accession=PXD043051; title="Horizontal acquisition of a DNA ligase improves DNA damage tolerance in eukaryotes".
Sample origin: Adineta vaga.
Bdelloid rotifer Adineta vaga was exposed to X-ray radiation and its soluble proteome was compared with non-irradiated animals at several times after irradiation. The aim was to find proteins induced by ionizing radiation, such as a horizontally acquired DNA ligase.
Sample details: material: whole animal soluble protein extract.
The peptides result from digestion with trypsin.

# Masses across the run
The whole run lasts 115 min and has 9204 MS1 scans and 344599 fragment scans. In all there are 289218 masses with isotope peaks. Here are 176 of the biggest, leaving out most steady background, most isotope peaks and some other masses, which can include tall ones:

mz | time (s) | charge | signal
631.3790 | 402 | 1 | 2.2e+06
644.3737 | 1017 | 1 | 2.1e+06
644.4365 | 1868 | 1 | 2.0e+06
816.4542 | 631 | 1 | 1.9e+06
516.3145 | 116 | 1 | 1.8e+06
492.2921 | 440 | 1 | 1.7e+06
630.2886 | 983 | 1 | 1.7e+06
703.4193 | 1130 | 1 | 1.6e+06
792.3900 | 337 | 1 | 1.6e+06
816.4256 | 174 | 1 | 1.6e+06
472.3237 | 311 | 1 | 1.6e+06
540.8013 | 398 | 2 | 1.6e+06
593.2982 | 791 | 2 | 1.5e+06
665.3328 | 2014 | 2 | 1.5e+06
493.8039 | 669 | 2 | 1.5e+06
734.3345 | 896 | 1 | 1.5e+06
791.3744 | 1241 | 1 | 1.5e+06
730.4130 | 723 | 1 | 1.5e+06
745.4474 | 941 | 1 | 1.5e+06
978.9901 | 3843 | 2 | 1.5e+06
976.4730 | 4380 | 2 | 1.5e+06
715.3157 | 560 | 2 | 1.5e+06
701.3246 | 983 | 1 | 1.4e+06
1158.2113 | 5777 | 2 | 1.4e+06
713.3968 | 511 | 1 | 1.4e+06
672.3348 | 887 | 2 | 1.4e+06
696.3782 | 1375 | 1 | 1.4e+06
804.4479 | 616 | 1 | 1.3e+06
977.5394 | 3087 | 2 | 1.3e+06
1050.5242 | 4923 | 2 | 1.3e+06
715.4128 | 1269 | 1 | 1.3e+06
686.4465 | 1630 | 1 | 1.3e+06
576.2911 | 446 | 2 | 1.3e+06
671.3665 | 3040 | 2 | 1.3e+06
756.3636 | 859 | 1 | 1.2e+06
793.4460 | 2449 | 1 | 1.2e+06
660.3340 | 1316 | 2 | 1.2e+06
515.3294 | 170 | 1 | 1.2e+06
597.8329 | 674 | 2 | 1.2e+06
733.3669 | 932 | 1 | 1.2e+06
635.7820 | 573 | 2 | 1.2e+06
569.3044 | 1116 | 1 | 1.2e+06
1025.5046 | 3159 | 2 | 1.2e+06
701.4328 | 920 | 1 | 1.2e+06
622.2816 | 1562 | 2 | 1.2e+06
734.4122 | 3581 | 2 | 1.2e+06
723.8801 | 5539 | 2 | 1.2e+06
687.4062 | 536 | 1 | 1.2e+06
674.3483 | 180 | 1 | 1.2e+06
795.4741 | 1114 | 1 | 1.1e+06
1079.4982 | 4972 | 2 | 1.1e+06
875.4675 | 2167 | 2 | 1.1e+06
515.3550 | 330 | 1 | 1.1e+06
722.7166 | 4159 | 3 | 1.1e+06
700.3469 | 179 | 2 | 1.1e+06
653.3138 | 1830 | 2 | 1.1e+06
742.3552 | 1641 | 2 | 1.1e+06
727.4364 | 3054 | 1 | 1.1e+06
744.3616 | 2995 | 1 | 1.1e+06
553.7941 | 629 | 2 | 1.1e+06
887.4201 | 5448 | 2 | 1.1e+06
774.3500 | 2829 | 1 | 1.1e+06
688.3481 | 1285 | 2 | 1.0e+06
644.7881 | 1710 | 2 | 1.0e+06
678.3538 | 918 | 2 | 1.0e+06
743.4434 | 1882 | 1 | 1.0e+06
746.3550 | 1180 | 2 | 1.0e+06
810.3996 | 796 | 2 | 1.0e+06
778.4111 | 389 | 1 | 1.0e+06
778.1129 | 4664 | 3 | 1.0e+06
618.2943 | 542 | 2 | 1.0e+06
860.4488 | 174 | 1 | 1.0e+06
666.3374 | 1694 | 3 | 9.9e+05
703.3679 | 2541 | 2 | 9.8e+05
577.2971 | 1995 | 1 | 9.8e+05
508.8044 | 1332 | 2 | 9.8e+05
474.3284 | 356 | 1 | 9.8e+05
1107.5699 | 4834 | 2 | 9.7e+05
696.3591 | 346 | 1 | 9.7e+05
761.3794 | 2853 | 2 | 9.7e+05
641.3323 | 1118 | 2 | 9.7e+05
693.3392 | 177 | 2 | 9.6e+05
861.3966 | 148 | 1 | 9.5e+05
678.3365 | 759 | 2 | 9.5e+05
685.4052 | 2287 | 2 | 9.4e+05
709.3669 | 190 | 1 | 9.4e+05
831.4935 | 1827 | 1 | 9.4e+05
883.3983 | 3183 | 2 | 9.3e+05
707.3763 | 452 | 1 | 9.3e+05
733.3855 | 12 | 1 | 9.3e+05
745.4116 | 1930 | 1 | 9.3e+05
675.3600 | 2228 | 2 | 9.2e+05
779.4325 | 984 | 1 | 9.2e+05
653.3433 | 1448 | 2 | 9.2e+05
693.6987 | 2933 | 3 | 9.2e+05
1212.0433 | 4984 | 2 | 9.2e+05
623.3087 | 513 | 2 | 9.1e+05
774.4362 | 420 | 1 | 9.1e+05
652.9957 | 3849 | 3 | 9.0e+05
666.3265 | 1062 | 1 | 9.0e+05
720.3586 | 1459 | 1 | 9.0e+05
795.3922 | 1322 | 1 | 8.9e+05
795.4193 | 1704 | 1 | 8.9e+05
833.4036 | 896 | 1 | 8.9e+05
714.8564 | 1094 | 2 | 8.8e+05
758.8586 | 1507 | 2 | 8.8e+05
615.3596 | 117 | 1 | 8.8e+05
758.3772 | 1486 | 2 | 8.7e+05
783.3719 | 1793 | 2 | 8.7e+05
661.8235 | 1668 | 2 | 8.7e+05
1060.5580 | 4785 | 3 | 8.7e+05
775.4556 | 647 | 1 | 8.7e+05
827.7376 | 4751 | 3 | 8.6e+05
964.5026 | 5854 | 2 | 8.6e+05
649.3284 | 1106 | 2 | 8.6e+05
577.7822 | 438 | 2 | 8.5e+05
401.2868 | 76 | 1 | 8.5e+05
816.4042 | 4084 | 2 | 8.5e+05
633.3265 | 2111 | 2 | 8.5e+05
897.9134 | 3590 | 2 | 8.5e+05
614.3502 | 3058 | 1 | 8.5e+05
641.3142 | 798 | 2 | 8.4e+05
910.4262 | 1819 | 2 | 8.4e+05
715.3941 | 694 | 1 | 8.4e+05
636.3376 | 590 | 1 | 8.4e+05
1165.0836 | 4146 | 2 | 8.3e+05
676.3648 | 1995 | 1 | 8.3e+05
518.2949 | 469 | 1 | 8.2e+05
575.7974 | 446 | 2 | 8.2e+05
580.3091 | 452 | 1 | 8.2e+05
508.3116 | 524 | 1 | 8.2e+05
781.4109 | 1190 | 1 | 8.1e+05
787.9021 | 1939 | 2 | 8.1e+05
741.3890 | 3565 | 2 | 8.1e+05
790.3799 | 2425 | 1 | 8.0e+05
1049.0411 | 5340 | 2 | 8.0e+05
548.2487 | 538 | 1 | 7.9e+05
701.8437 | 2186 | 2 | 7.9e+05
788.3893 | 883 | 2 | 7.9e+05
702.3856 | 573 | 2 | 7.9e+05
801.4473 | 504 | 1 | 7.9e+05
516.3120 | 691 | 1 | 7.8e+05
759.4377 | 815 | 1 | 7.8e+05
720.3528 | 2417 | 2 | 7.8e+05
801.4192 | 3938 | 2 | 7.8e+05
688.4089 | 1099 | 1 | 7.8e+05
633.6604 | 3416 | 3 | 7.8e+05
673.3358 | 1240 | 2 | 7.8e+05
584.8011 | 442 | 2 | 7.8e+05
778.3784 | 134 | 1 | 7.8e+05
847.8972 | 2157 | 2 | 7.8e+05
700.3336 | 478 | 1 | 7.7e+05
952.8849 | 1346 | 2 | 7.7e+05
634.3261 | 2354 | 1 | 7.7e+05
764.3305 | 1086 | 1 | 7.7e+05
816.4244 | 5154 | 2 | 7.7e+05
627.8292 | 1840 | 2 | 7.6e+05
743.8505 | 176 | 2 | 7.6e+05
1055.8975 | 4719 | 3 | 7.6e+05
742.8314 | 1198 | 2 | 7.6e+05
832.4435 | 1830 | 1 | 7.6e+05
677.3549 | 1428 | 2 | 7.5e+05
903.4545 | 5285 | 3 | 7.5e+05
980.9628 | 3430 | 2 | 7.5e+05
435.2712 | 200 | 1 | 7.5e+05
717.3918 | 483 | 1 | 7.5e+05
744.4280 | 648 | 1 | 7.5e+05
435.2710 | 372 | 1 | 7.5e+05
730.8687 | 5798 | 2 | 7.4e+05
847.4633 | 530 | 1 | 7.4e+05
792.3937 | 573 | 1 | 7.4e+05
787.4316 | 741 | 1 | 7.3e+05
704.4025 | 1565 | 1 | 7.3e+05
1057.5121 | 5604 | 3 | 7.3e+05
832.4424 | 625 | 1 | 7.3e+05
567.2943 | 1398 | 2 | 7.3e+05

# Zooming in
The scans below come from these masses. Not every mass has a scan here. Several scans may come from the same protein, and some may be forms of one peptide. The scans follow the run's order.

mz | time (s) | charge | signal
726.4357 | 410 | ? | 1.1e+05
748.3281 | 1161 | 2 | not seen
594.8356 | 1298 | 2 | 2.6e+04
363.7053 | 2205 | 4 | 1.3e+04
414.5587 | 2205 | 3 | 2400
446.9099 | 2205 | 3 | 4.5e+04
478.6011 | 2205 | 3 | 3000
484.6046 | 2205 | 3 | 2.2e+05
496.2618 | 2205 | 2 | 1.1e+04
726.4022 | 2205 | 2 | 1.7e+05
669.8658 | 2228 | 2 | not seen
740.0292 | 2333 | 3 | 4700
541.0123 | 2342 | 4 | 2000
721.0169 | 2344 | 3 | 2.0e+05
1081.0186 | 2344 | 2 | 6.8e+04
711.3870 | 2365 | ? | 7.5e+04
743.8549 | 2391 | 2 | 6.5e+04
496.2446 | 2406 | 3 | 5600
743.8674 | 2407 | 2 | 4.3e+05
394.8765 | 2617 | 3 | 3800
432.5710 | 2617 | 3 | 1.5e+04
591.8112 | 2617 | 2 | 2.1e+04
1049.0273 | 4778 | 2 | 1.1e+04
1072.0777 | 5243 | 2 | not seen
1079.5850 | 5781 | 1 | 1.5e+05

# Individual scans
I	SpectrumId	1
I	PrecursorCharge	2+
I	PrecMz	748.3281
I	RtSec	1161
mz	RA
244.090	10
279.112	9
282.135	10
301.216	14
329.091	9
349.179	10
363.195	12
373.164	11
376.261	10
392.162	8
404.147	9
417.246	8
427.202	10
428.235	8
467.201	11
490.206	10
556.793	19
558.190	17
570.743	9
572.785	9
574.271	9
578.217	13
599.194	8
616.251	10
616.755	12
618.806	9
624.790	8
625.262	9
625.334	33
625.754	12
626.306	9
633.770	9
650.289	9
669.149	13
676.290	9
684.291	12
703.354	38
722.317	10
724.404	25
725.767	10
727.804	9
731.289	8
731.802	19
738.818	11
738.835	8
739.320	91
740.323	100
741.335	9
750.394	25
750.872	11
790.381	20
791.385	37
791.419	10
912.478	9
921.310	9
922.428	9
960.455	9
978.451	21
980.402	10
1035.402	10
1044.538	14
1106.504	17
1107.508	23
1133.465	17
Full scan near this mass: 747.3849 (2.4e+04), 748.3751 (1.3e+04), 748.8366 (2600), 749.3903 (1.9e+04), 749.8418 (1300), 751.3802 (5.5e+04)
Peak identities: {"427.202": "y3", "703.354": "y5", "790.381": "y6", "978.451": "y8", "1106.504": "y9", "633.770": "y10^2", "684.291": "y11^2", "625.262": "y10-17^2", "558.190": "b5-17", "739.320": "prec-18^2", "1107.508": "y9+i"}
Best candidate: QTC(cam)QGMSYLHDR (very strong, 99%)
Protein: Uncharacterized protein (JYZ213_LOCUS12744, A0A814CC42, Adineta steineri)

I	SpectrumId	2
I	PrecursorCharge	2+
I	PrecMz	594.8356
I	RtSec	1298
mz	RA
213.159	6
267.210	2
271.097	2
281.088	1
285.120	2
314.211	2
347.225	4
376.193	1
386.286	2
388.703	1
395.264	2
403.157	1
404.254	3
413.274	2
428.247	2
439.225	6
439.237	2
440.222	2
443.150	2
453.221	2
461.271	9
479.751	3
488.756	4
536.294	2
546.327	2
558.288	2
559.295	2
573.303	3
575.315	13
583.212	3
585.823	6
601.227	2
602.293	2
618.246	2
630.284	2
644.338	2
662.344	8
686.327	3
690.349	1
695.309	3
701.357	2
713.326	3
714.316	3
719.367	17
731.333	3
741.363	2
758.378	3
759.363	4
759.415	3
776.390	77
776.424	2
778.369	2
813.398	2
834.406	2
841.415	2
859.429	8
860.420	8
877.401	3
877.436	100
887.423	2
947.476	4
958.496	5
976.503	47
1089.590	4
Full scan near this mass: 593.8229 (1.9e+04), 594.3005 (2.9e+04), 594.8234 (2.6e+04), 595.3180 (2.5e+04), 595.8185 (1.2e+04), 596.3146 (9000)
Peak identities: {"662.344": "y6", "719.367": "y7", "776.390": "y8", "388.703": "y8^2", "877.436": "y9", "439.225": "y9^2", "976.503": "y10", "488.756": "y10^2", "1089.590": "y11", "213.159": "b2", "413.274": "b4", "644.338": "y6-18", "701.357": "y7-18", "758.378": "y8-18", "759.363": "y8-17", "859.429": "y9-18", "958.496": "y10-18", "479.751": "y10-18^2", "536.294": "y11-18^2", "395.264": "b4-18", "585.823": "prec-18^2"}
Best candidate: VLVTGGVSNNTK (strong, 90%) or VLVTGGSVNNTK (very weak, 5%)
Protein: F-box domain-containing protein (EDS130_LOCUS30667, A0A815DKC5, Adineta ricciae)

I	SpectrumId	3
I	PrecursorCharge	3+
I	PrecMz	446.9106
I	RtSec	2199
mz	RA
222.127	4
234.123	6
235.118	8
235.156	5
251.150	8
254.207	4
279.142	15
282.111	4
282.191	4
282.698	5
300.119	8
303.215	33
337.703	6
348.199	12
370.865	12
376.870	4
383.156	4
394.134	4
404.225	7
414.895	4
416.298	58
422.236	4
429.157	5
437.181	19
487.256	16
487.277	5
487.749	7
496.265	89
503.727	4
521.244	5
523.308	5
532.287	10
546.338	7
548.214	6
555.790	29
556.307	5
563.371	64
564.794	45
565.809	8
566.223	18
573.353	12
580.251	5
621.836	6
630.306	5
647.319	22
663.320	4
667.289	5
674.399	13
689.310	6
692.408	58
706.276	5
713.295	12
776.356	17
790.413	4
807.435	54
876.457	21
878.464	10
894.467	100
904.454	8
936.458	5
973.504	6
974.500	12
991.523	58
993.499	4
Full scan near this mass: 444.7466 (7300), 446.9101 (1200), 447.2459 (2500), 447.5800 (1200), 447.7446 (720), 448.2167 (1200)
Peak identities: {"303.215": "y2", "416.298": "y3", "563.371": "y4", "282.191": "y4^2", "692.408": "y5", "807.435": "y6", "404.225": "y6^2", "894.467": "y7", "991.523": "y8", "496.265": "y8^2", "564.794": "y9^2", "348.199": "b3", "532.287": "b5", "647.319": "b6", "776.356": "b7", "546.338": "y4-17", "674.399": "y5-18", "337.703": "y5-18^2", "790.413": "y6-17", "876.457": "y7-18", "973.504": "y8-18", "974.500": "y8-17", "487.256": "y8-18^2", "487.749": "y8-17^2", "555.790": "y9-18^2", "235.118": "HP internal", "251.150": "IH internal", "282.111": "PSD-18 internal", "300.119": "PSD internal", "437.181": "HPSD internal"}
Best candidate: PIHPSDEFLKR (very strong, 99%)
Protein: glutamate dehydrogenase [NAD(P)(+)] (EDS130_LOCUS8213, A0A813XEH8, Adineta ricciae)

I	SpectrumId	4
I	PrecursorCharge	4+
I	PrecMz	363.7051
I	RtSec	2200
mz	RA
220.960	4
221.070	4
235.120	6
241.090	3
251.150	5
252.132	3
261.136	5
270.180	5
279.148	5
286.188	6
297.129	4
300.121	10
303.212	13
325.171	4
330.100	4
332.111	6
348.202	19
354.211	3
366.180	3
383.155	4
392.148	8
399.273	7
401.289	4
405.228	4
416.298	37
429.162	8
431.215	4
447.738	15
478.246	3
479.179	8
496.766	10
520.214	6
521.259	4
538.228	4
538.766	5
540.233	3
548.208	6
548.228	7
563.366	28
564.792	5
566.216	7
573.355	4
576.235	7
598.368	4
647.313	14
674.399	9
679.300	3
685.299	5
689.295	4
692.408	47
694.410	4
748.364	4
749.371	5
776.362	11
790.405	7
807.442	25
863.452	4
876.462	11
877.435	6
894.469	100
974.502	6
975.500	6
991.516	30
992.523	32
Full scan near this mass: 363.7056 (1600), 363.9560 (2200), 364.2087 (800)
Relative to scan 3, this peptide measures about 113.08 Da heavier. The two peak together, so the shorter may have broken off the longer in the ion source. Shared peaks include scan 3's y2, y3, y4, y5, y6, y7, y8 and y9^2.
Peak identities: {"303.212": "y2", "416.298": "y3", "563.366": "y4", "692.408": "y5", "807.442": "y6", "894.469": "y7", "447.738": "y7^2", "991.516": "y8", "564.792": "y9^2", "286.188": "y2-17", "399.273": "y3-17", "674.399": "y5-18", "790.405": "y6-17", "876.462": "y7-18", "877.435": "y7-17", "974.502": "y8-17", "235.120": "HP internal", "251.150": "IH internal", "300.121": "PSD internal", "332.111": "SDE internal", "348.202": "PIH internal", "392.148": "DEF internal", "429.162": "PSDE internal", "479.179": "SDEF internal", "647.313": "PIHPSD internal", "975.500": "y8-17+i", "992.523": "y8+i"}
Best candidate: IPIHPSDEFLKR (very strong, 99%)
Protein: glutamate dehydrogenase [NAD(P)(+)] (EDS130_LOCUS8213, A0A813XEH8, Adineta ricciae)

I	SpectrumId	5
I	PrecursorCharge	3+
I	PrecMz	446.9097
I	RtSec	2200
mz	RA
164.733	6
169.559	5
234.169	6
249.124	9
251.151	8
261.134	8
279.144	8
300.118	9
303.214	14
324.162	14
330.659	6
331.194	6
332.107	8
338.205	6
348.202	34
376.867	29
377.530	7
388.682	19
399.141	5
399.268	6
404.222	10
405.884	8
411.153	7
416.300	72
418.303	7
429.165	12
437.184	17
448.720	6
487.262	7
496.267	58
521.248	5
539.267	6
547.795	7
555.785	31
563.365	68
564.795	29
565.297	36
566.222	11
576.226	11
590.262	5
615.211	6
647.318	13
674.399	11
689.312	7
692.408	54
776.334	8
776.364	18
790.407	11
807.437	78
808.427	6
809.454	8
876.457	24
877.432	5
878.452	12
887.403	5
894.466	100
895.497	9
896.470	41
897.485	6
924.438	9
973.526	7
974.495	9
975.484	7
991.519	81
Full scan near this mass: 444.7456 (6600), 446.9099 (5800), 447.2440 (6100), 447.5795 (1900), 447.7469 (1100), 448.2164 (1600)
The same precursor as scan 3 and at about the same time. The peaks in common include scan 3's y4, y5, y6, y6^2, y7, y8, y8^2 and y9^2.
Peak identities: {"303.214": "y2", "416.300": "y3", "563.365": "y4", "692.408": "y5", "807.437": "y6", "404.222": "y6^2", "894.466": "y7", "991.519": "y8", "496.267": "y8^2", "564.795": "y9^2", "376.867": "y9^3", "348.202": "b3", "647.318": "b6", "324.162": "b6^2", "776.364": "b7", "388.682": "b7^2", "399.268": "y3-17", "674.399": "y5-18", "790.407": "y6-17", "876.457": "y7-18", "877.432": "y7-17", "973.526": "y8-18", "974.495": "y8-17", "487.262": "y8-18^2", "555.785": "y9-18^2", "251.151": "IH internal", "300.118": "PSD internal", "332.107": "SDE internal", "429.165": "PSDE internal", "576.226": "PSDEF internal", "689.312": "PSDEFL internal", "565.297": "y9^2+i"}
Best candidate: PIHPSDEFLKR (very strong, 99%)
Protein: glutamate dehydrogenase [NAD(P)(+)] (EDS130_LOCUS8213, A0A813XEH8, Adineta ricciae)

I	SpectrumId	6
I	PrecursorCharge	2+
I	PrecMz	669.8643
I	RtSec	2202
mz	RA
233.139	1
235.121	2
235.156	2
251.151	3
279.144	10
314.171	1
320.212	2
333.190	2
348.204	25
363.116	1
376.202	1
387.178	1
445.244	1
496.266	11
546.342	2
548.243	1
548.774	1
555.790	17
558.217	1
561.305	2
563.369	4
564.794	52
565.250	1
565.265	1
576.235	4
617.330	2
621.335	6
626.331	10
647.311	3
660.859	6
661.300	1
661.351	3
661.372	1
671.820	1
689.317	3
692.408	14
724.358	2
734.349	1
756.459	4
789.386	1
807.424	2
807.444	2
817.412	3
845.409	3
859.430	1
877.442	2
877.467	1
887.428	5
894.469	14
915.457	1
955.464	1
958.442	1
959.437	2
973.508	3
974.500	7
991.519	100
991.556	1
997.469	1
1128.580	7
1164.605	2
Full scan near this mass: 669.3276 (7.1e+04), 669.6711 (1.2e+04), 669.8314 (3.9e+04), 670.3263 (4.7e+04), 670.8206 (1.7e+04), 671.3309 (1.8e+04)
The same neutral mass as scan 3, in a different charge state and at about the same time. Shared peaks include that scan's b6, y4, y5, y6, y7, y8, y8^2 and y9^2.
Peak identities: {"563.369": "y4", "692.408": "y5", "807.444": "y6", "894.469": "y7", "991.519": "y8", "496.266": "y8^2", "1128.580": "y9", "564.794": "y9^2", "621.335": "y10^2", "348.204": "b3", "647.311": "b6", "1164.605": "b10", "546.342": "y4-17", "877.442": "y7-17", "973.508": "y8-18", "974.500": "y8-17", "555.790": "y9-18^2", "320.212": "a3", "660.859": "prec-18^2", "661.351": "prec-17^2", "235.121": "HP internal", "251.151": "IH internal", "689.317": "PSDEFL internal"}
Best candidate: PIHPSDEFLKR (very strong, 99%)
Protein: glutamate dehydrogenase [NAD(P)(+)] (EDS130_LOCUS8213, A0A813XEH8, Adineta ricciae)

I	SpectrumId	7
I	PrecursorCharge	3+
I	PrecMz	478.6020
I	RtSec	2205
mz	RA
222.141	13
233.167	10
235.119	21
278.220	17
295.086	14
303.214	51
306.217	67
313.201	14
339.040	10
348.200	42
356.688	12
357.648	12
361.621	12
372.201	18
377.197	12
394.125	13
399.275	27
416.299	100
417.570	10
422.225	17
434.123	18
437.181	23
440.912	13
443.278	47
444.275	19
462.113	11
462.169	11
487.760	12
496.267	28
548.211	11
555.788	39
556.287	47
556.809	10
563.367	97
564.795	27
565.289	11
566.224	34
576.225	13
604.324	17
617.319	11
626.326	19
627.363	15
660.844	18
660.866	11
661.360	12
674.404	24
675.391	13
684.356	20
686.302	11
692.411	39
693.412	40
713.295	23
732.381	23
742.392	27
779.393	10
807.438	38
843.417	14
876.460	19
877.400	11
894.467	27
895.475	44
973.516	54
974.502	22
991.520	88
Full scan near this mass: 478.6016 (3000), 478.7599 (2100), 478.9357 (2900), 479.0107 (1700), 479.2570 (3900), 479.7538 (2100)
Peak identities: nothing assigned
Best candidate: not identified

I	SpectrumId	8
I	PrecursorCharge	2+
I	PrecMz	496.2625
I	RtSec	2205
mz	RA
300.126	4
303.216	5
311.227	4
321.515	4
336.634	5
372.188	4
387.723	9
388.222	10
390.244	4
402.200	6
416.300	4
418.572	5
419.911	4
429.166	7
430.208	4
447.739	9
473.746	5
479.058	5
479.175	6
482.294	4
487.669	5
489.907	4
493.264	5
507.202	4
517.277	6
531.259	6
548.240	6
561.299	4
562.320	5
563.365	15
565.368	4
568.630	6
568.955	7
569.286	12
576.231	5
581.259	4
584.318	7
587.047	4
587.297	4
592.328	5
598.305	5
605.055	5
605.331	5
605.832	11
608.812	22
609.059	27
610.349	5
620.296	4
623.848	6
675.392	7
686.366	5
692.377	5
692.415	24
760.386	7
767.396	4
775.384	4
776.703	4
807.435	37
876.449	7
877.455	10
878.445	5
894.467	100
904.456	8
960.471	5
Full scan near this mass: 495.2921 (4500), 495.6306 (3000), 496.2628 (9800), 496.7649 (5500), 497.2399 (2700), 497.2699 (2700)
Relative to scan 5, this peptide measures about 347.20 Da lighter. The two peak together, so the shorter may have broken off the longer in the ion source. Recurring here: that scan's y2, y3, y4, y5, y6 and y7. Moved by the same mass: scan 5's b7 to 429.166 (b4 here).
Peak identities: {"303.216": "y2", "416.300": "y3", "563.365": "y4", "692.415": "y5", "807.435": "y6", "894.467": "y7", "447.739": "y7^2", "429.166": "b4", "576.231": "b5", "675.392": "y5-17", "876.449": "y7-18", "877.455": "y7-17", "548.240": "a5", "479.175": "SDEF internal"}
Best candidate: PSDEFLKR (very strong, 99%)
Protein: glutamate dehydrogenase [NAD(P)(+)] (EDS130_LOCUS8213, A0A813XEH8, Adineta ricciae)

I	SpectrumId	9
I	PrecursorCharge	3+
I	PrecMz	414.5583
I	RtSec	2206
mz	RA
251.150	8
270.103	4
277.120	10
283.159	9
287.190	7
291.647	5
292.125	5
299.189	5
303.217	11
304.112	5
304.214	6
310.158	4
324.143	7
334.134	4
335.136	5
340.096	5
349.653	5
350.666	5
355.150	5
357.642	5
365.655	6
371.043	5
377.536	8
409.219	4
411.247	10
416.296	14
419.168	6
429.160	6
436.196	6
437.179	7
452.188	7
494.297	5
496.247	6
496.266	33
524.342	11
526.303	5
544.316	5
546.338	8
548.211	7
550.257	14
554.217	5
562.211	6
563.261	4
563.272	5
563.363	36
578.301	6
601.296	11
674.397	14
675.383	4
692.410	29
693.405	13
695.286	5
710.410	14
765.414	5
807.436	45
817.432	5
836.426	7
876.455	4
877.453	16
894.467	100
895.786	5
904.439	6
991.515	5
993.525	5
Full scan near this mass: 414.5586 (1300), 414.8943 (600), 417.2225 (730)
Relative to scan 5, this peptide measures about 97.05 Da lighter. The two peak together, so the shorter may have broken off the longer in the ion source. Shared peaks include scan 5's y2, y3, y4, y5, y6, y7, y8 and y8^2. Shifted by that mass: that scan's b3 to 251.150 (b2 here), b6 to 550.257 (b5 here).
Peak identities: {"303.217": "y2", "416.296": "y3", "563.363": "y4", "692.410": "y5", "807.436": "y6", "894.467": "y7", "991.515": "y8", "496.266": "y8^2", "251.150": "b2", "550.257": "b5", "546.338": "y4-17", "674.397": "y5-18", "675.383": "y5-17", "876.455": "y7-18", "877.453": "y7-17", "277.120": "EF internal", "429.160": "PSDE internal", "437.179": "HPSD internal"}
Best candidate: IHPSDEFLKR (very strong, 99%)
Protein: glutamate dehydrogenase [NAD(P)(+)] (EDS130_LOCUS8213, A0A813XEH8, Adineta ricciae)

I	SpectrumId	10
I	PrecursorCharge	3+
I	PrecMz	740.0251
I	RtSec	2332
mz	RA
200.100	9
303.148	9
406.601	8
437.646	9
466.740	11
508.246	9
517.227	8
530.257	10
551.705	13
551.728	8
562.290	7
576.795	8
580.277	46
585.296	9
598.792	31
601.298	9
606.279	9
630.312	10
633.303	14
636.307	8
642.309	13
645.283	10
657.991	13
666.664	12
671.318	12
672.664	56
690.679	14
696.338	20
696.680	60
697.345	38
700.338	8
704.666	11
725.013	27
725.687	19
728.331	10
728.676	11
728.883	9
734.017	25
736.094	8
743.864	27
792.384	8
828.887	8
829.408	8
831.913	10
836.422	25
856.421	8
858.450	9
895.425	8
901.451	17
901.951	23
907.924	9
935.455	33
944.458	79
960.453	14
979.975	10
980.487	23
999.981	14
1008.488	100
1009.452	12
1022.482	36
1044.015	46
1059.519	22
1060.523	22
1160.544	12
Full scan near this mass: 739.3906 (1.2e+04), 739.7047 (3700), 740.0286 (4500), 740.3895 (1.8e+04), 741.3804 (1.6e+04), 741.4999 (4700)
Peak identities: {"508.246": "y4", "636.307": "y5", "935.455": "y8", "1022.482": "y9", "580.277": "y10^2", "743.864": "y13^2", "836.422": "y14^2", "944.458": "y16^2", "979.975": "y17^2", "1008.488": "y18^2", "672.664": "y18^3", "1044.015": "y19^2", "960.453": "b9", "1059.519": "b10", "530.257": "b10^2", "598.792": "b11^2", "642.309": "b12^2", "999.981": "y18-17^2", "633.303": "b12-18^2", "734.017": "prec-18^3", "517.227": "SEK(cam)D internal", "1060.523": "b10+i"}
Best candidate: MAGASEK(cam)DIVHSGLEQTMEK (strong, 85%)
Protein: glutamate dehydrogenase [NAD(P)(+)] (EDS130_LOCUS8213, A0A813XEH8, Adineta ricciae)

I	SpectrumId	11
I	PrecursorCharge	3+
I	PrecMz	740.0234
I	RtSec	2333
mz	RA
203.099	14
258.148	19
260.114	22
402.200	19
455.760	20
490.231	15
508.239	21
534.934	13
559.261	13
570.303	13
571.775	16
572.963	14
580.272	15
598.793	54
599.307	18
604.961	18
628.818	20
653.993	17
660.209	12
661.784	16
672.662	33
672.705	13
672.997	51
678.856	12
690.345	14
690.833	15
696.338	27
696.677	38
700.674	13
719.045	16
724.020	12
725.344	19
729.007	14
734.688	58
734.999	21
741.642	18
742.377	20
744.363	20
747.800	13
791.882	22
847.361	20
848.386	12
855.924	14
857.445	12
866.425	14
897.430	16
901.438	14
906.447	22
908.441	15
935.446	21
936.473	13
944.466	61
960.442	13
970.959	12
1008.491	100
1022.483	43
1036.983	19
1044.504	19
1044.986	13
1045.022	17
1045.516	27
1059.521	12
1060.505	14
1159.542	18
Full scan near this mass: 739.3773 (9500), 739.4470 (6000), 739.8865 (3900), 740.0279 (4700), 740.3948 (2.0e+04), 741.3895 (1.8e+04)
The same precursor as scan 10 and at about the same time. Shared peaks include scan 10's b11^2, y4, y8, y9, y10^2, y16^2, y18^2 and y18^3.
Peak identities: {"508.239": "y4", "935.446": "y8", "1022.483": "y9", "1159.542": "y10", "580.272": "y10^2", "944.466": "y16^2", "1008.491": "y18^2", "672.662": "y18^3", "696.338": "y19^3", "847.361": "b8", "960.442": "b9", "1059.521": "b10", "598.793": "b11^2", "791.882": "b15^2", "855.924": "b16^2", "906.447": "b17^2", "258.148": "y2-18", "490.231": "y4-18", "970.959": "y17-18^2", "897.430": "b17-18^2", "402.200": "SEK(cam) internal", "672.997": "y18^3+i", "696.677": "y19^3+i"}
Best candidate: MAGASEK(cam)DIVHSGLEQTMEK (moderate, 65%) or MAGASEKD(cam)IVHSGLEQTMEK (very weak, 5%)
Protein: glutamate dehydrogenase [NAD(P)(+)] (EDS130_LOCUS8213, A0A813XEH8, Adineta ricciae), if the peptide is right

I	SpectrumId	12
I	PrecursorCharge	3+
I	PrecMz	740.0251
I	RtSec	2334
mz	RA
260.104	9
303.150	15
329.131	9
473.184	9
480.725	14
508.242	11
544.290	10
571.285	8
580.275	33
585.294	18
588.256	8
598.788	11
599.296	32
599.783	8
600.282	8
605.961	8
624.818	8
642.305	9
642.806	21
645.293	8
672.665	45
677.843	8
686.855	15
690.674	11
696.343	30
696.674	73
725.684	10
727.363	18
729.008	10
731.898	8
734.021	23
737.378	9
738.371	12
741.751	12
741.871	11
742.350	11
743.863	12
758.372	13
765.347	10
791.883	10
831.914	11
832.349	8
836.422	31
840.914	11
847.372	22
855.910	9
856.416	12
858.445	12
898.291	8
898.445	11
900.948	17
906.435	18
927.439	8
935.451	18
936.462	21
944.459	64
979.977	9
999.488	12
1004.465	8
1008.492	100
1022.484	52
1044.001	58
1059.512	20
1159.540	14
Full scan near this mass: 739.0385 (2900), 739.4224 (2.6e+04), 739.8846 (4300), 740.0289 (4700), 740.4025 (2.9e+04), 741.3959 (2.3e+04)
The same precursor as scan 10 and at about the same time. The peaks in common include scan 10's y10^2, y13^2, y14^2, y16^2, y17^2, y18^2, y18^3 and y19^2.
Peak identities: {"508.242": "y4", "765.347": "y6", "935.451": "y8", "1022.484": "y9", "1159.540": "y10", "580.275": "y10^2", "743.863": "y13^2", "836.422": "y14^2", "900.948": "y15^2", "944.459": "y16^2", "979.977": "y17^2", "1008.492": "y18^2", "672.665": "y18^3", "1044.001": "y19^2", "696.343": "y19^3", "260.104": "b3", "847.372": "b8", "480.725": "b9^2", "1059.512": "b10", "598.788": "b11^2", "642.305": "b12^2", "727.363": "b14^2", "791.883": "b15^2", "855.910": "b16^2", "906.435": "b17^2", "1004.465": "y9-18", "677.843": "y12-17^2", "999.488": "y18-18^2", "734.021": "prec-18^3", "696.674": "y19^3+i", "856.416": "b16^2+i", "936.462": "y8+i"}
Best candidate: MAGASEK(cam)DIVHSGLEQTMEK (strong, 90%)
Protein: glutamate dehydrogenase [NAD(P)(+)] (EDS130_LOCUS8213, A0A813XEH8, Adineta ricciae)

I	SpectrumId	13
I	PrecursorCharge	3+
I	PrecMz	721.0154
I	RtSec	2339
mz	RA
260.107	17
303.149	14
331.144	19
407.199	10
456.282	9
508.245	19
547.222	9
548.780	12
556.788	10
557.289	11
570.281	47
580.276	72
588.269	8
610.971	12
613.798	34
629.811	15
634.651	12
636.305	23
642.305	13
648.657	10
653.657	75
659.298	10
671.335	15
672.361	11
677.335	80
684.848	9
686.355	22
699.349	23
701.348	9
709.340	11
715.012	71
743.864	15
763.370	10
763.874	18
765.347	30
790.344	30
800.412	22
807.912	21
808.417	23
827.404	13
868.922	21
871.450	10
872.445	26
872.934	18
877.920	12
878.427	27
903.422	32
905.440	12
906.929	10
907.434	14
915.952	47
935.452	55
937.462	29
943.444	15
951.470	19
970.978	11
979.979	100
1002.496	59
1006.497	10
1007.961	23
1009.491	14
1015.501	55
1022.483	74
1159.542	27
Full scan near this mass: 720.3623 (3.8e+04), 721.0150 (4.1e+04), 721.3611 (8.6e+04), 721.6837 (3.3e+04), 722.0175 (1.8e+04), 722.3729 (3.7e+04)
Relative to scan 10, the neutral mass is about 57.03 Da lighter. Recurring here: that scan's y4, y5, y8, y9, y10^2 and y13^2. Moved by the same mass, divided by the ion's charge: scan 10's b9 to 903.422, b10 to 1002.496, b11^2 to 570.281, b12^2 to 613.798, y14^2 to 807.912.
Peak identities: {"407.199": "y3", "508.245": "y4", "636.305": "y5", "765.347": "y6", "878.427": "y7", "935.452": "y8", "1022.483": "y9", "1159.542": "y10", "580.276": "y10^2", "629.811": "y11^2", "686.355": "y12^2", "743.864": "y13^2", "807.912": "y14^2", "915.952": "y16^2", "951.470": "y17^2", "634.651": "y17^3", "979.979": "y18^2", "653.657": "y18^3", "1015.501": "y19^2", "677.335": "y19^3", "260.107": "b3", "331.144": "b4", "547.222": "b6", "790.344": "b8", "903.422": "b9", "1002.496": "b10", "570.281": "b11^2", "613.798": "b12^2", "642.305": "b13^2", "763.370": "b15^2", "827.404": "b16^2", "877.920": "b17^2", "943.444": "b18^2", "1007.961": "b19^2", "907.434": "y16-17^2", "970.978": "y18-18^2", "1006.497": "y19-18^2", "868.922": "b17-18^2", "303.149": "a4", "715.012": "prec-18^3", "456.282": "KDIV internal", "763.874": "b15^2+i", "808.417": "y14^2+i"}
Best candidate: MAGASEKDIVHSGLEQTMEK (very strong, 99%)
Protein: glutamate dehydrogenase [NAD(P)(+)] (EDS130_LOCUS8213, A0A813XEH8, Adineta ricciae)

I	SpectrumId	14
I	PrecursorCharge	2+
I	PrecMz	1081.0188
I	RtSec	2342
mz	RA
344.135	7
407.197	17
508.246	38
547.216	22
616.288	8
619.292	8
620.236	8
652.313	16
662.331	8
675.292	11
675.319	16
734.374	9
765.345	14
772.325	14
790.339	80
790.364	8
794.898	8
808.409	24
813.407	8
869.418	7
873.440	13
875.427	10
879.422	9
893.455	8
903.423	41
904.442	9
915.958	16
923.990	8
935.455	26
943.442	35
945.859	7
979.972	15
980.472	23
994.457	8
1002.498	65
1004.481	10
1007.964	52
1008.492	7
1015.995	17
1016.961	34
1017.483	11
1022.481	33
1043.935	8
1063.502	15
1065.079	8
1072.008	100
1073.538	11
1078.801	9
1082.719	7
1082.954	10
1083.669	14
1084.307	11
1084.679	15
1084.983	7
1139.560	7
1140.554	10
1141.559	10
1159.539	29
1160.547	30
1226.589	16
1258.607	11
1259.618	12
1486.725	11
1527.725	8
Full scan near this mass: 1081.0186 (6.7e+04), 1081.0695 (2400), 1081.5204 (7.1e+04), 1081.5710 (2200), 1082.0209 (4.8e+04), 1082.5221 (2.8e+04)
Same neutral mass as scan 13, in a different charge state and at about the same time. The peaks in common include that scan's y3, y4, y6, y8, y9, y10, y16^2 and y18^2.
Peak identities: {"407.197": "y3", "508.246": "y4", "765.345": "y6", "935.455": "y8", "1022.481": "y9", "1159.539": "y10", "1258.607": "y11", "1486.725": "y13", "915.958": "y16^2", "979.972": "y18^2", "547.216": "b6", "675.319": "b7", "790.339": "b8", "903.423": "b9", "1002.498": "b10", "1139.560": "b11", "1226.589": "b12", "943.442": "b18^2", "1007.964": "b19^2", "1004.481": "y9-18", "772.325": "b8-18", "869.418": "b17-17^2", "875.427": "a9", "1072.008": "prec-18^2", "980.472": "y18^2+i", "1140.554": "b11+i", "1141.559": "b11+2i", "1160.547": "y10+i", "1259.618": "y11+i"}
Best candidate: MAGASEKDIVHSGLEQTMEK (very strong, 99%)
Protein: glutamate dehydrogenase [NAD(P)(+)] (EDS130_LOCUS8213, A0A813XEH8, Adineta ricciae)

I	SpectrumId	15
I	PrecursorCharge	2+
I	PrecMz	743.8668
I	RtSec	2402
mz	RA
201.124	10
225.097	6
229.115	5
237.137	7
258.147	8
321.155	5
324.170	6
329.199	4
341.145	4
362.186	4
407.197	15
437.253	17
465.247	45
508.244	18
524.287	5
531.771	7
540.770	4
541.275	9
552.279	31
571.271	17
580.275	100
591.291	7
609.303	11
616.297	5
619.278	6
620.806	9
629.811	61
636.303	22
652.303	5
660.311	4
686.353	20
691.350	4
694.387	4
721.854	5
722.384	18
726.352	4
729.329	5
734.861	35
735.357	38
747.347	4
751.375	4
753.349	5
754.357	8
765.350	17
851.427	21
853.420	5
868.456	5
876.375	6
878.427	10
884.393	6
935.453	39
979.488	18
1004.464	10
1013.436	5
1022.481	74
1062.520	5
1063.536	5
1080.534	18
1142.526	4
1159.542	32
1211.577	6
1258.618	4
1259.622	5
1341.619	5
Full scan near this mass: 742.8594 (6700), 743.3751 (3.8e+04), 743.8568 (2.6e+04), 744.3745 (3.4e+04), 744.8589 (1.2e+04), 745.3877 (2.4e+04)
Against scan 14, the neutral mass is about 674.30 Da lighter. Shared peaks include scan 14's y3, y4, y6, y8, y9, y10 and y11. Shifted by that mass: scan 14's b11 to 465.247 (b4 here), b12 to 552.279 (b5 here).
Peak identities: {"407.197": "y3", "508.244": "y4", "636.303": "y5", "765.350": "y6", "878.427": "y7", "935.453": "y8", "1022.481": "y9", "1159.542": "y10", "580.275": "y10^2", "1258.618": "y11", "629.811": "y11^2", "686.353": "y12^2", "465.247": "b4", "552.279": "b5", "609.303": "b6", "722.384": "b7", "851.427": "b8", "979.488": "b9", "1080.534": "b10", "540.770": "b10^2", "1211.577": "b11", "258.147": "y2-18", "619.278": "y5-17", "1004.464": "y9-18", "1142.526": "y10-17", "571.271": "y10-18^2", "620.806": "y11-18^2", "591.291": "b6-18", "1062.520": "b10-18", "531.771": "b10-18^2", "201.124": "a2", "437.253": "a4", "524.287": "a5", "694.387": "a7", "734.861": "prec-18^2", "735.357": "prec-17^2", "225.097": "HS internal", "237.137": "VH internal", "324.170": "VHS internal", "1259.622": "y11+i"}
Best candidate: DIVHSGLEQTMEK (very strong, 99%)
Protein: glutamate dehydrogenase [NAD(P)(+)] (EDS130_LOCUS8213, A0A813XEH8, Adineta ricciae)

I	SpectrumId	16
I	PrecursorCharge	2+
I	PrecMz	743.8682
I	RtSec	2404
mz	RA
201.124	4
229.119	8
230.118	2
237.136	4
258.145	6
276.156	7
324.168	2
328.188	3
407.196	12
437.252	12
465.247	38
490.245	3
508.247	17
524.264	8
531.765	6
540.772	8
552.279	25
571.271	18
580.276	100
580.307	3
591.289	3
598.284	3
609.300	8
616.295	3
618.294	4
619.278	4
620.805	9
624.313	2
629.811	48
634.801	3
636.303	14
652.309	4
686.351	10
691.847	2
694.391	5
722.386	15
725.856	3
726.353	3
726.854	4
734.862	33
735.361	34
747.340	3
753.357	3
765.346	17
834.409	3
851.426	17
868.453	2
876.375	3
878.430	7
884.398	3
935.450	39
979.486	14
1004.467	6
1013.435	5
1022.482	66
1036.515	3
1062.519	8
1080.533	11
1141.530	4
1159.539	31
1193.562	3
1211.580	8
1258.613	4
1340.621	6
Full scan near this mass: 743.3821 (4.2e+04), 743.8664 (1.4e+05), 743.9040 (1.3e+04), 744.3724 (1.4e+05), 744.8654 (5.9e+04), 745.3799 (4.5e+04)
The same precursor as scan 15 and at about the same time. Recurring here: that scan's y7, y8, y9, y10, y10^2, y11, y11^2 and y12^2.
Peak identities: {"276.156": "y2", "407.196": "y3", "508.247": "y4", "636.303": "y5", "765.346": "y6", "878.430": "y7", "935.450": "y8", "1022.482": "y9", "1159.539": "y10", "580.276": "y10^2", "1258.613": "y11", "629.811": "y11^2", "686.351": "y12^2", "229.119": "b2", "328.188": "b3", "465.247": "b4", "552.279": "b5", "609.300": "b6", "722.386": "b7", "851.426": "b8", "979.486": "b9", "490.245": "b9^2", "1080.533": "b10", "540.772": "b10^2", "1211.580": "b11", "1340.621": "b12", "258.145": "y2-18", "618.294": "y5-18", "619.278": "y5-17", "747.340": "y6-18", "1004.467": "y9-18", "1141.530": "y10-18", "571.271": "y10-18^2", "620.805": "y11-18^2", "591.289": "b6-18", "1062.519": "b10-18", "531.765": "b10-18^2", "1193.562": "b11-18", "201.124": "a2", "437.252": "a4", "694.391": "a7", "734.862": "prec-18^2", "237.136": "VH internal", "324.168": "VHS internal", "735.361": "prec-18^2+i"}
Best candidate: DIVHSGLEQTMEK (very strong, 99%)
Protein: glutamate dehydrogenase [NAD(P)(+)] (EDS130_LOCUS8213, A0A813XEH8, Adineta ricciae)

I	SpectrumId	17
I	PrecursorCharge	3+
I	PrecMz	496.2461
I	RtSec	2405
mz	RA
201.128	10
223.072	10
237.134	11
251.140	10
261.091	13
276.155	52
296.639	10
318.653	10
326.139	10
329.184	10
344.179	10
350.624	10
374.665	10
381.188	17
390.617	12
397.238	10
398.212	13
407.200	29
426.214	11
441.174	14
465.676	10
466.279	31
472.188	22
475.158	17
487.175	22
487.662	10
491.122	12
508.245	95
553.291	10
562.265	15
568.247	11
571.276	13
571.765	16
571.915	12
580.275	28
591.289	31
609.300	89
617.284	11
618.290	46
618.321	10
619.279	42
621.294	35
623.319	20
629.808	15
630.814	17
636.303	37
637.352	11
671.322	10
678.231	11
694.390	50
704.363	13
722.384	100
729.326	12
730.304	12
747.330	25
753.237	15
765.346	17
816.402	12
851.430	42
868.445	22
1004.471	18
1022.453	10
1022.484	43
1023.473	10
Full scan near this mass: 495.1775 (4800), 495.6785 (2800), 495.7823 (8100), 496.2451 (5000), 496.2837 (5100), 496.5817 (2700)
The same neutral mass as scan 15, at another charge and at about the same time. Recurring here: scan 15's b8, y3, y4, y5, y6, y9, y10^2 and y11^2.
Peak identities: {"276.155": "y2", "407.200": "y3", "508.245": "y4", "636.303": "y5", "318.653": "y5^2", "765.346": "y6", "1022.484": "y9", "580.275": "y10^2", "629.808": "y11^2", "609.300": "b6", "722.384": "b7", "851.430": "b8", "426.214": "b8^2", "618.290": "y5-18", "619.279": "y5-17", "747.330": "y6-18", "374.665": "y6-17^2", "1004.471": "y9-18", "571.276": "y10-18^2", "571.765": "y10-17^2", "621.294": "y11-17^2", "591.289": "b6-18", "694.390": "a7", "237.134": "VH internal", "261.091": "ME internal", "381.188": "VHSG internal"}
Best candidate: DIVHSGLEQTMEK (very strong, 99%)
Protein: glutamate dehydrogenase [NAD(P)(+)] (EDS130_LOCUS8213, A0A813XEH8, Adineta ricciae)

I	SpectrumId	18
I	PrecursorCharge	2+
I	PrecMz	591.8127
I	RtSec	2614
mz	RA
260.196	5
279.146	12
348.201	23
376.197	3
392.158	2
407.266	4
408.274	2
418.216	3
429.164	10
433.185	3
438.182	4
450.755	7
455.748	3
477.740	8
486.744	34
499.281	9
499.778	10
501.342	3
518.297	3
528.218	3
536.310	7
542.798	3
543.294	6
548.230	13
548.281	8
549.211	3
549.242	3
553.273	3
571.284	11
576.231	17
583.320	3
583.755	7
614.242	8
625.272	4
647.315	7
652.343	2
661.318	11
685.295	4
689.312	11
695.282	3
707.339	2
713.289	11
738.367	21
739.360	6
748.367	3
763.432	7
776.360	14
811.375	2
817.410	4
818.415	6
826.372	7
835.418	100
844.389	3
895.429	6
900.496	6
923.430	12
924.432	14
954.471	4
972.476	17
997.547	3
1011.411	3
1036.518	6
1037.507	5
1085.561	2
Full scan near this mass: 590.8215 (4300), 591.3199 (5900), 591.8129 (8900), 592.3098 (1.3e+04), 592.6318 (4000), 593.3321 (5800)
Against scan 5, the neutral mass is about 156.10 Da lighter. Recurring here: scan 5's b3, b6 and b7. Moved by the same mass: scan 5's y3 to 260.196 (y2 here), y4 to 407.266 (y3 here), y5 to 536.310 (y4 here), y7 to 738.367 (y6 here), y8 to 835.418 (y7 here).
Peak identities: {"260.196": "y2", "407.266": "y3", "536.310": "y4", "738.367": "y6", "835.418": "y7", "418.216": "y7^2", "972.476": "y8", "486.744": "y8^2", "1085.561": "y9", "543.294": "y9^2", "348.201": "b3", "647.315": "b6", "776.360": "b7", "923.430": "b8", "1036.518": "b9", "518.297": "y4-18", "817.410": "y7-18", "954.471": "y8-18", "477.740": "y8-18^2", "748.367": "a7", "895.429": "a8", "429.164": "PSDE internal", "576.231": "PSDEF internal", "689.312": "PSDEFL internal"}
Best candidate: PIHPSDEFLK (very strong, 99%)
Protein: glutamate dehydrogenase [NAD(P)(+)] (EDS130_LOCUS8213, A0A813XEH8, Adineta ricciae)

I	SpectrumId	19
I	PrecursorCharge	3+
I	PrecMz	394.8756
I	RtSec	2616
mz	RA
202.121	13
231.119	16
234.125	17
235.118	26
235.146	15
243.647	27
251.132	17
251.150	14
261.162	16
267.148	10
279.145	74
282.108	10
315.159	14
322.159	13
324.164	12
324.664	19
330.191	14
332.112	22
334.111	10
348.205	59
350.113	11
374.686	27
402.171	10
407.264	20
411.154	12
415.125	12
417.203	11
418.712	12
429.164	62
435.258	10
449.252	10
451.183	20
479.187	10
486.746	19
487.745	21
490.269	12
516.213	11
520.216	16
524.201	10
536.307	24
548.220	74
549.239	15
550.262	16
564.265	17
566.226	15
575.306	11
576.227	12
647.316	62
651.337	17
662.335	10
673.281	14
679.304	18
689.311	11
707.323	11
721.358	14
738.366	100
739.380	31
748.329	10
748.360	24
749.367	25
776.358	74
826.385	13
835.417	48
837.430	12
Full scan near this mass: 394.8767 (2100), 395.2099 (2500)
The same neutral mass as scan 18, at another charge and at about the same time. The peaks in common include scan 18's b3, b6, b7, y3, y4, y6, y7 and y8^2.
Peak identities: {"407.264": "y3", "536.307": "y4", "651.337": "y5", "738.366": "y6", "835.417": "y7", "279.145": "y7^3", "486.746": "y8^2", "348.205": "b3", "647.316": "b6", "324.164": "b6^2", "776.358": "b7", "330.191": "b3-18", "315.159": "b6-18^2", "748.360": "a7", "332.112": "SDE internal", "429.164": "PSDE internal", "576.227": "PSDEF internal", "689.311": "PSDEFL internal"}
Best candidate: PIHPSDEFLK (very strong, 99%)
Protein: glutamate dehydrogenase [NAD(P)(+)] (EDS130_LOCUS8213, A0A813XEH8, Adineta ricciae)

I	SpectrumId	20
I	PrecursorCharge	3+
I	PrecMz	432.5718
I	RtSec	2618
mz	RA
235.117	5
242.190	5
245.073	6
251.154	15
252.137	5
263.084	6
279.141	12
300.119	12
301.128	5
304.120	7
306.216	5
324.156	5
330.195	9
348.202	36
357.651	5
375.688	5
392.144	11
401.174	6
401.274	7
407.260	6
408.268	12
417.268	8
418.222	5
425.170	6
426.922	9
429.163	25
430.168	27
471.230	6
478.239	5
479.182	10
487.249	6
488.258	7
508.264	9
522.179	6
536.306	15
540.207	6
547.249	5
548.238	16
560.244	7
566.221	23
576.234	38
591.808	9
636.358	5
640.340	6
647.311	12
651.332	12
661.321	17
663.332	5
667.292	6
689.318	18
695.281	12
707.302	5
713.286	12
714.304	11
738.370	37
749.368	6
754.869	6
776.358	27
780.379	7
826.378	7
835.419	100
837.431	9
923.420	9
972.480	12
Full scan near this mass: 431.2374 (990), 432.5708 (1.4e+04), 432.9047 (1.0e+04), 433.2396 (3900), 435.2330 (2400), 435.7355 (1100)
Relative to scan 18, the neutral mass is about 113.08 Da heavier. The two peak together, so the shorter may have broken off the longer in the ion source. Recurring here: scan 18's y3, y4, y6, y7 and y8.
Peak identities: {"407.260": "y3", "536.306": "y4", "651.332": "y5", "738.370": "y6", "835.419": "y7", "972.480": "y8", "591.808": "y10^2", "306.216": "b3-18", "300.119": "PSD internal", "348.202": "PIH internal", "392.144": "DEF internal", "429.163": "PSDE internal", "647.311": "PIHPSD internal"}
Best candidate: IPIHPSDEFLK (very strong, 99%)
Protein: glutamate dehydrogenase [NAD(P)(+)] (EDS130_LOCUS8213, A0A813XEH8, Adineta ricciae)

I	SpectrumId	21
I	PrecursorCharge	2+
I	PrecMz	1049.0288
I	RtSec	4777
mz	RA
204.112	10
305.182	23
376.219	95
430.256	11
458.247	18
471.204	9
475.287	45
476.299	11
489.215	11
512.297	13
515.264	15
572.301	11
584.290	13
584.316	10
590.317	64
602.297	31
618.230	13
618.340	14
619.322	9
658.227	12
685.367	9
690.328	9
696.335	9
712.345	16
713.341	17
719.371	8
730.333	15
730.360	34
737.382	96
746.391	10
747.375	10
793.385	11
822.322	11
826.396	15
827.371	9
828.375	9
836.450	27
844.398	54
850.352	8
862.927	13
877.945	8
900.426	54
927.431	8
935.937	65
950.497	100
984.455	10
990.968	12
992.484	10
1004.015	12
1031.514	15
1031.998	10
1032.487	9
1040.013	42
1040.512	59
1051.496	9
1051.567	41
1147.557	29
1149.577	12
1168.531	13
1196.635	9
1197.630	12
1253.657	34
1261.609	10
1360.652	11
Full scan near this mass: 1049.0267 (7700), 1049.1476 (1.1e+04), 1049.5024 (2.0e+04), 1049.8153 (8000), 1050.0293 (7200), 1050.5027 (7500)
Peak identities: {"305.182": "y3", "376.219": "y4", "475.287": "y5", "590.317": "y6", "737.382": "y7", "836.450": "y8", "950.497": "y9", "1196.635": "y11", "1253.657": "y12", "900.426": "y17^2", "935.937": "y18^2", "992.484": "y19^2", "458.247": "b4", "515.264": "b5", "602.297": "b6", "730.360": "b7", "844.398": "b8", "1147.557": "b11", "1261.609": "b12", "1360.652": "b13", "572.301": "y6-18", "719.371": "y7-18", "927.431": "y18-17^2", "584.290": "b6-18", "712.345": "b7-18", "826.396": "b8-18", "827.371": "b8-17", "1040.013": "prec-18^2", "1040.512": "prec-17^2", "828.375": "b8-17+i", "1197.630": "y11+i"}
Best candidate: LLAC(cam)GSQNGFVNVFDVATGK (moderate, 75%)

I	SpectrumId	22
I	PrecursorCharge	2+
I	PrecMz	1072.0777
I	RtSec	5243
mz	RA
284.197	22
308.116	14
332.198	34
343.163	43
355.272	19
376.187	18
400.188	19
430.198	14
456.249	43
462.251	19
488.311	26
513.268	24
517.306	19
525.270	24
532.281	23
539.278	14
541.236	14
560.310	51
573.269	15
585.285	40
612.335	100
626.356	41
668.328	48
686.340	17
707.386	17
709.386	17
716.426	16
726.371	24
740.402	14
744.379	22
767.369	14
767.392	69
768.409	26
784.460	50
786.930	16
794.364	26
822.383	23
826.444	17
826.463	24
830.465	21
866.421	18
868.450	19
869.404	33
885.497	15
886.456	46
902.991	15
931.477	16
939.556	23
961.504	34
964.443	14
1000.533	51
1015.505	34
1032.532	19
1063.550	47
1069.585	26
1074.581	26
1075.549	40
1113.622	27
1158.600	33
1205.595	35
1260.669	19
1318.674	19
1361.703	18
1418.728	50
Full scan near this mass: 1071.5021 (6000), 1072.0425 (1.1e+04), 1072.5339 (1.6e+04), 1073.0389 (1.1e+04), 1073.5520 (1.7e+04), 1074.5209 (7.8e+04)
Peak identities: {"488.311": "y4", "716.426": "y6", "830.465": "y7", "961.504": "y8", "1075.549": "y9", "1418.728": "y12", "284.197": "b3", "612.335": "b6", "826.463": "b8", "939.556": "b9", "1063.550": "prec-17^2", "343.163": "NDI internal"}
Best candidate: LVAVNDITLENMNLDEVIK (very strong, 99%)
Protein: PDZ domain-containing protein (OKA104_LOCUS1748, A0A814NJC1, Adineta steineri)

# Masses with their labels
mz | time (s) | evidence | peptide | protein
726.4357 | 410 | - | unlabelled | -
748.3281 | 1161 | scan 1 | QTC(cam)QGMSYLHDR | Uncharacterized protein (A0A814CC42)
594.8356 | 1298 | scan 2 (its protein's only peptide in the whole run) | VLVTGGVSNNTK | F-box domain-containing protein (A0A815DKC5) (rests on one peptide)
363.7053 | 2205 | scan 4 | IPIHPSDEFLKR | glutamate dehydrogenase [NAD(P)(+)] (A0A813XEH8)
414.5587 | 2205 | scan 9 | IHPSDEFLKR | glutamate dehydrogenase [NAD(P)(+)] (A0A813XEH8)
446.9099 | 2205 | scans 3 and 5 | PIHPSDEFLKR | glutamate dehydrogenase [NAD(P)(+)] (A0A813XEH8)
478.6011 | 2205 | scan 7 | unlabelled | -
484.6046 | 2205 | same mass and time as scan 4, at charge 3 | IPIHPSDEFLKR | glutamate dehydrogenase [NAD(P)(+)] (A0A813XEH8)
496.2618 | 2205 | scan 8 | PSDEFLKR | glutamate dehydrogenase [NAD(P)(+)] (A0A813XEH8)
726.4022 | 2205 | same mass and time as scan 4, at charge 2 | IPIHPSDEFLKR | glutamate dehydrogenase [NAD(P)(+)] (A0A813XEH8)
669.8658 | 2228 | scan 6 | PIHPSDEFLKR | glutamate dehydrogenase [NAD(P)(+)] (A0A813XEH8)
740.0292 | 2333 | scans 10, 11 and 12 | MAGASEK(cam)DIVHSGLEQTMEK | glutamate dehydrogenase [NAD(P)(+)] (A0A813XEH8)
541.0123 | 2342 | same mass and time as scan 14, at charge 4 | MAGASEKDIVHSGLEQTMEK | glutamate dehydrogenase [NAD(P)(+)] (A0A813XEH8)
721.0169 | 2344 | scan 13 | MAGASEKDIVHSGLEQTMEK | glutamate dehydrogenase [NAD(P)(+)] (A0A813XEH8)
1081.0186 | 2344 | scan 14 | MAGASEKDIVHSGLEQTMEK | glutamate dehydrogenase [NAD(P)(+)] (A0A813XEH8)
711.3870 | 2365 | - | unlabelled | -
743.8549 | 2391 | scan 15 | DIVHSGLEQTMEK | glutamate dehydrogenase [NAD(P)(+)] (A0A813XEH8)
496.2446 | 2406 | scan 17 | DIVHSGLEQTMEK | glutamate dehydrogenase [NAD(P)(+)] (A0A813XEH8)
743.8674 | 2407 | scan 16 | DIVHSGLEQTMEK | glutamate dehydrogenase [NAD(P)(+)] (A0A813XEH8)
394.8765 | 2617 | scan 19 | PIHPSDEFLK | glutamate dehydrogenase [NAD(P)(+)] (A0A813XEH8)
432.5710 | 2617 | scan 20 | IPIHPSDEFLK | glutamate dehydrogenase [NAD(P)(+)] (A0A813XEH8)
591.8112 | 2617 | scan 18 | PIHPSDEFLK | glutamate dehydrogenase [NAD(P)(+)] (A0A813XEH8)
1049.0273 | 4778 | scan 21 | LLAC(cam)GSQNGFVNVFDVATGK (uncertain) | -
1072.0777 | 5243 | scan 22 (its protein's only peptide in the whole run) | LVAVNDITLENMNLDEVIK | PDZ domain-containing protein (A0A814NJC1) (rests on one peptide)
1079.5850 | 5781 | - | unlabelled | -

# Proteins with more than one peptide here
- Scans 3, 4, 5, 6, 8, 9, 10, 12, 13, 14, 15, 16, 17, 18, 19 and 20: 8 peptides of glutamate dehydrogenase [NAD(P)(+)] (EDS130_LOCUS8213, A0A813XEH8, Adineta ricciae). These scans cover residues 469-500 of its 543 residues. Scan 11 may belong here too.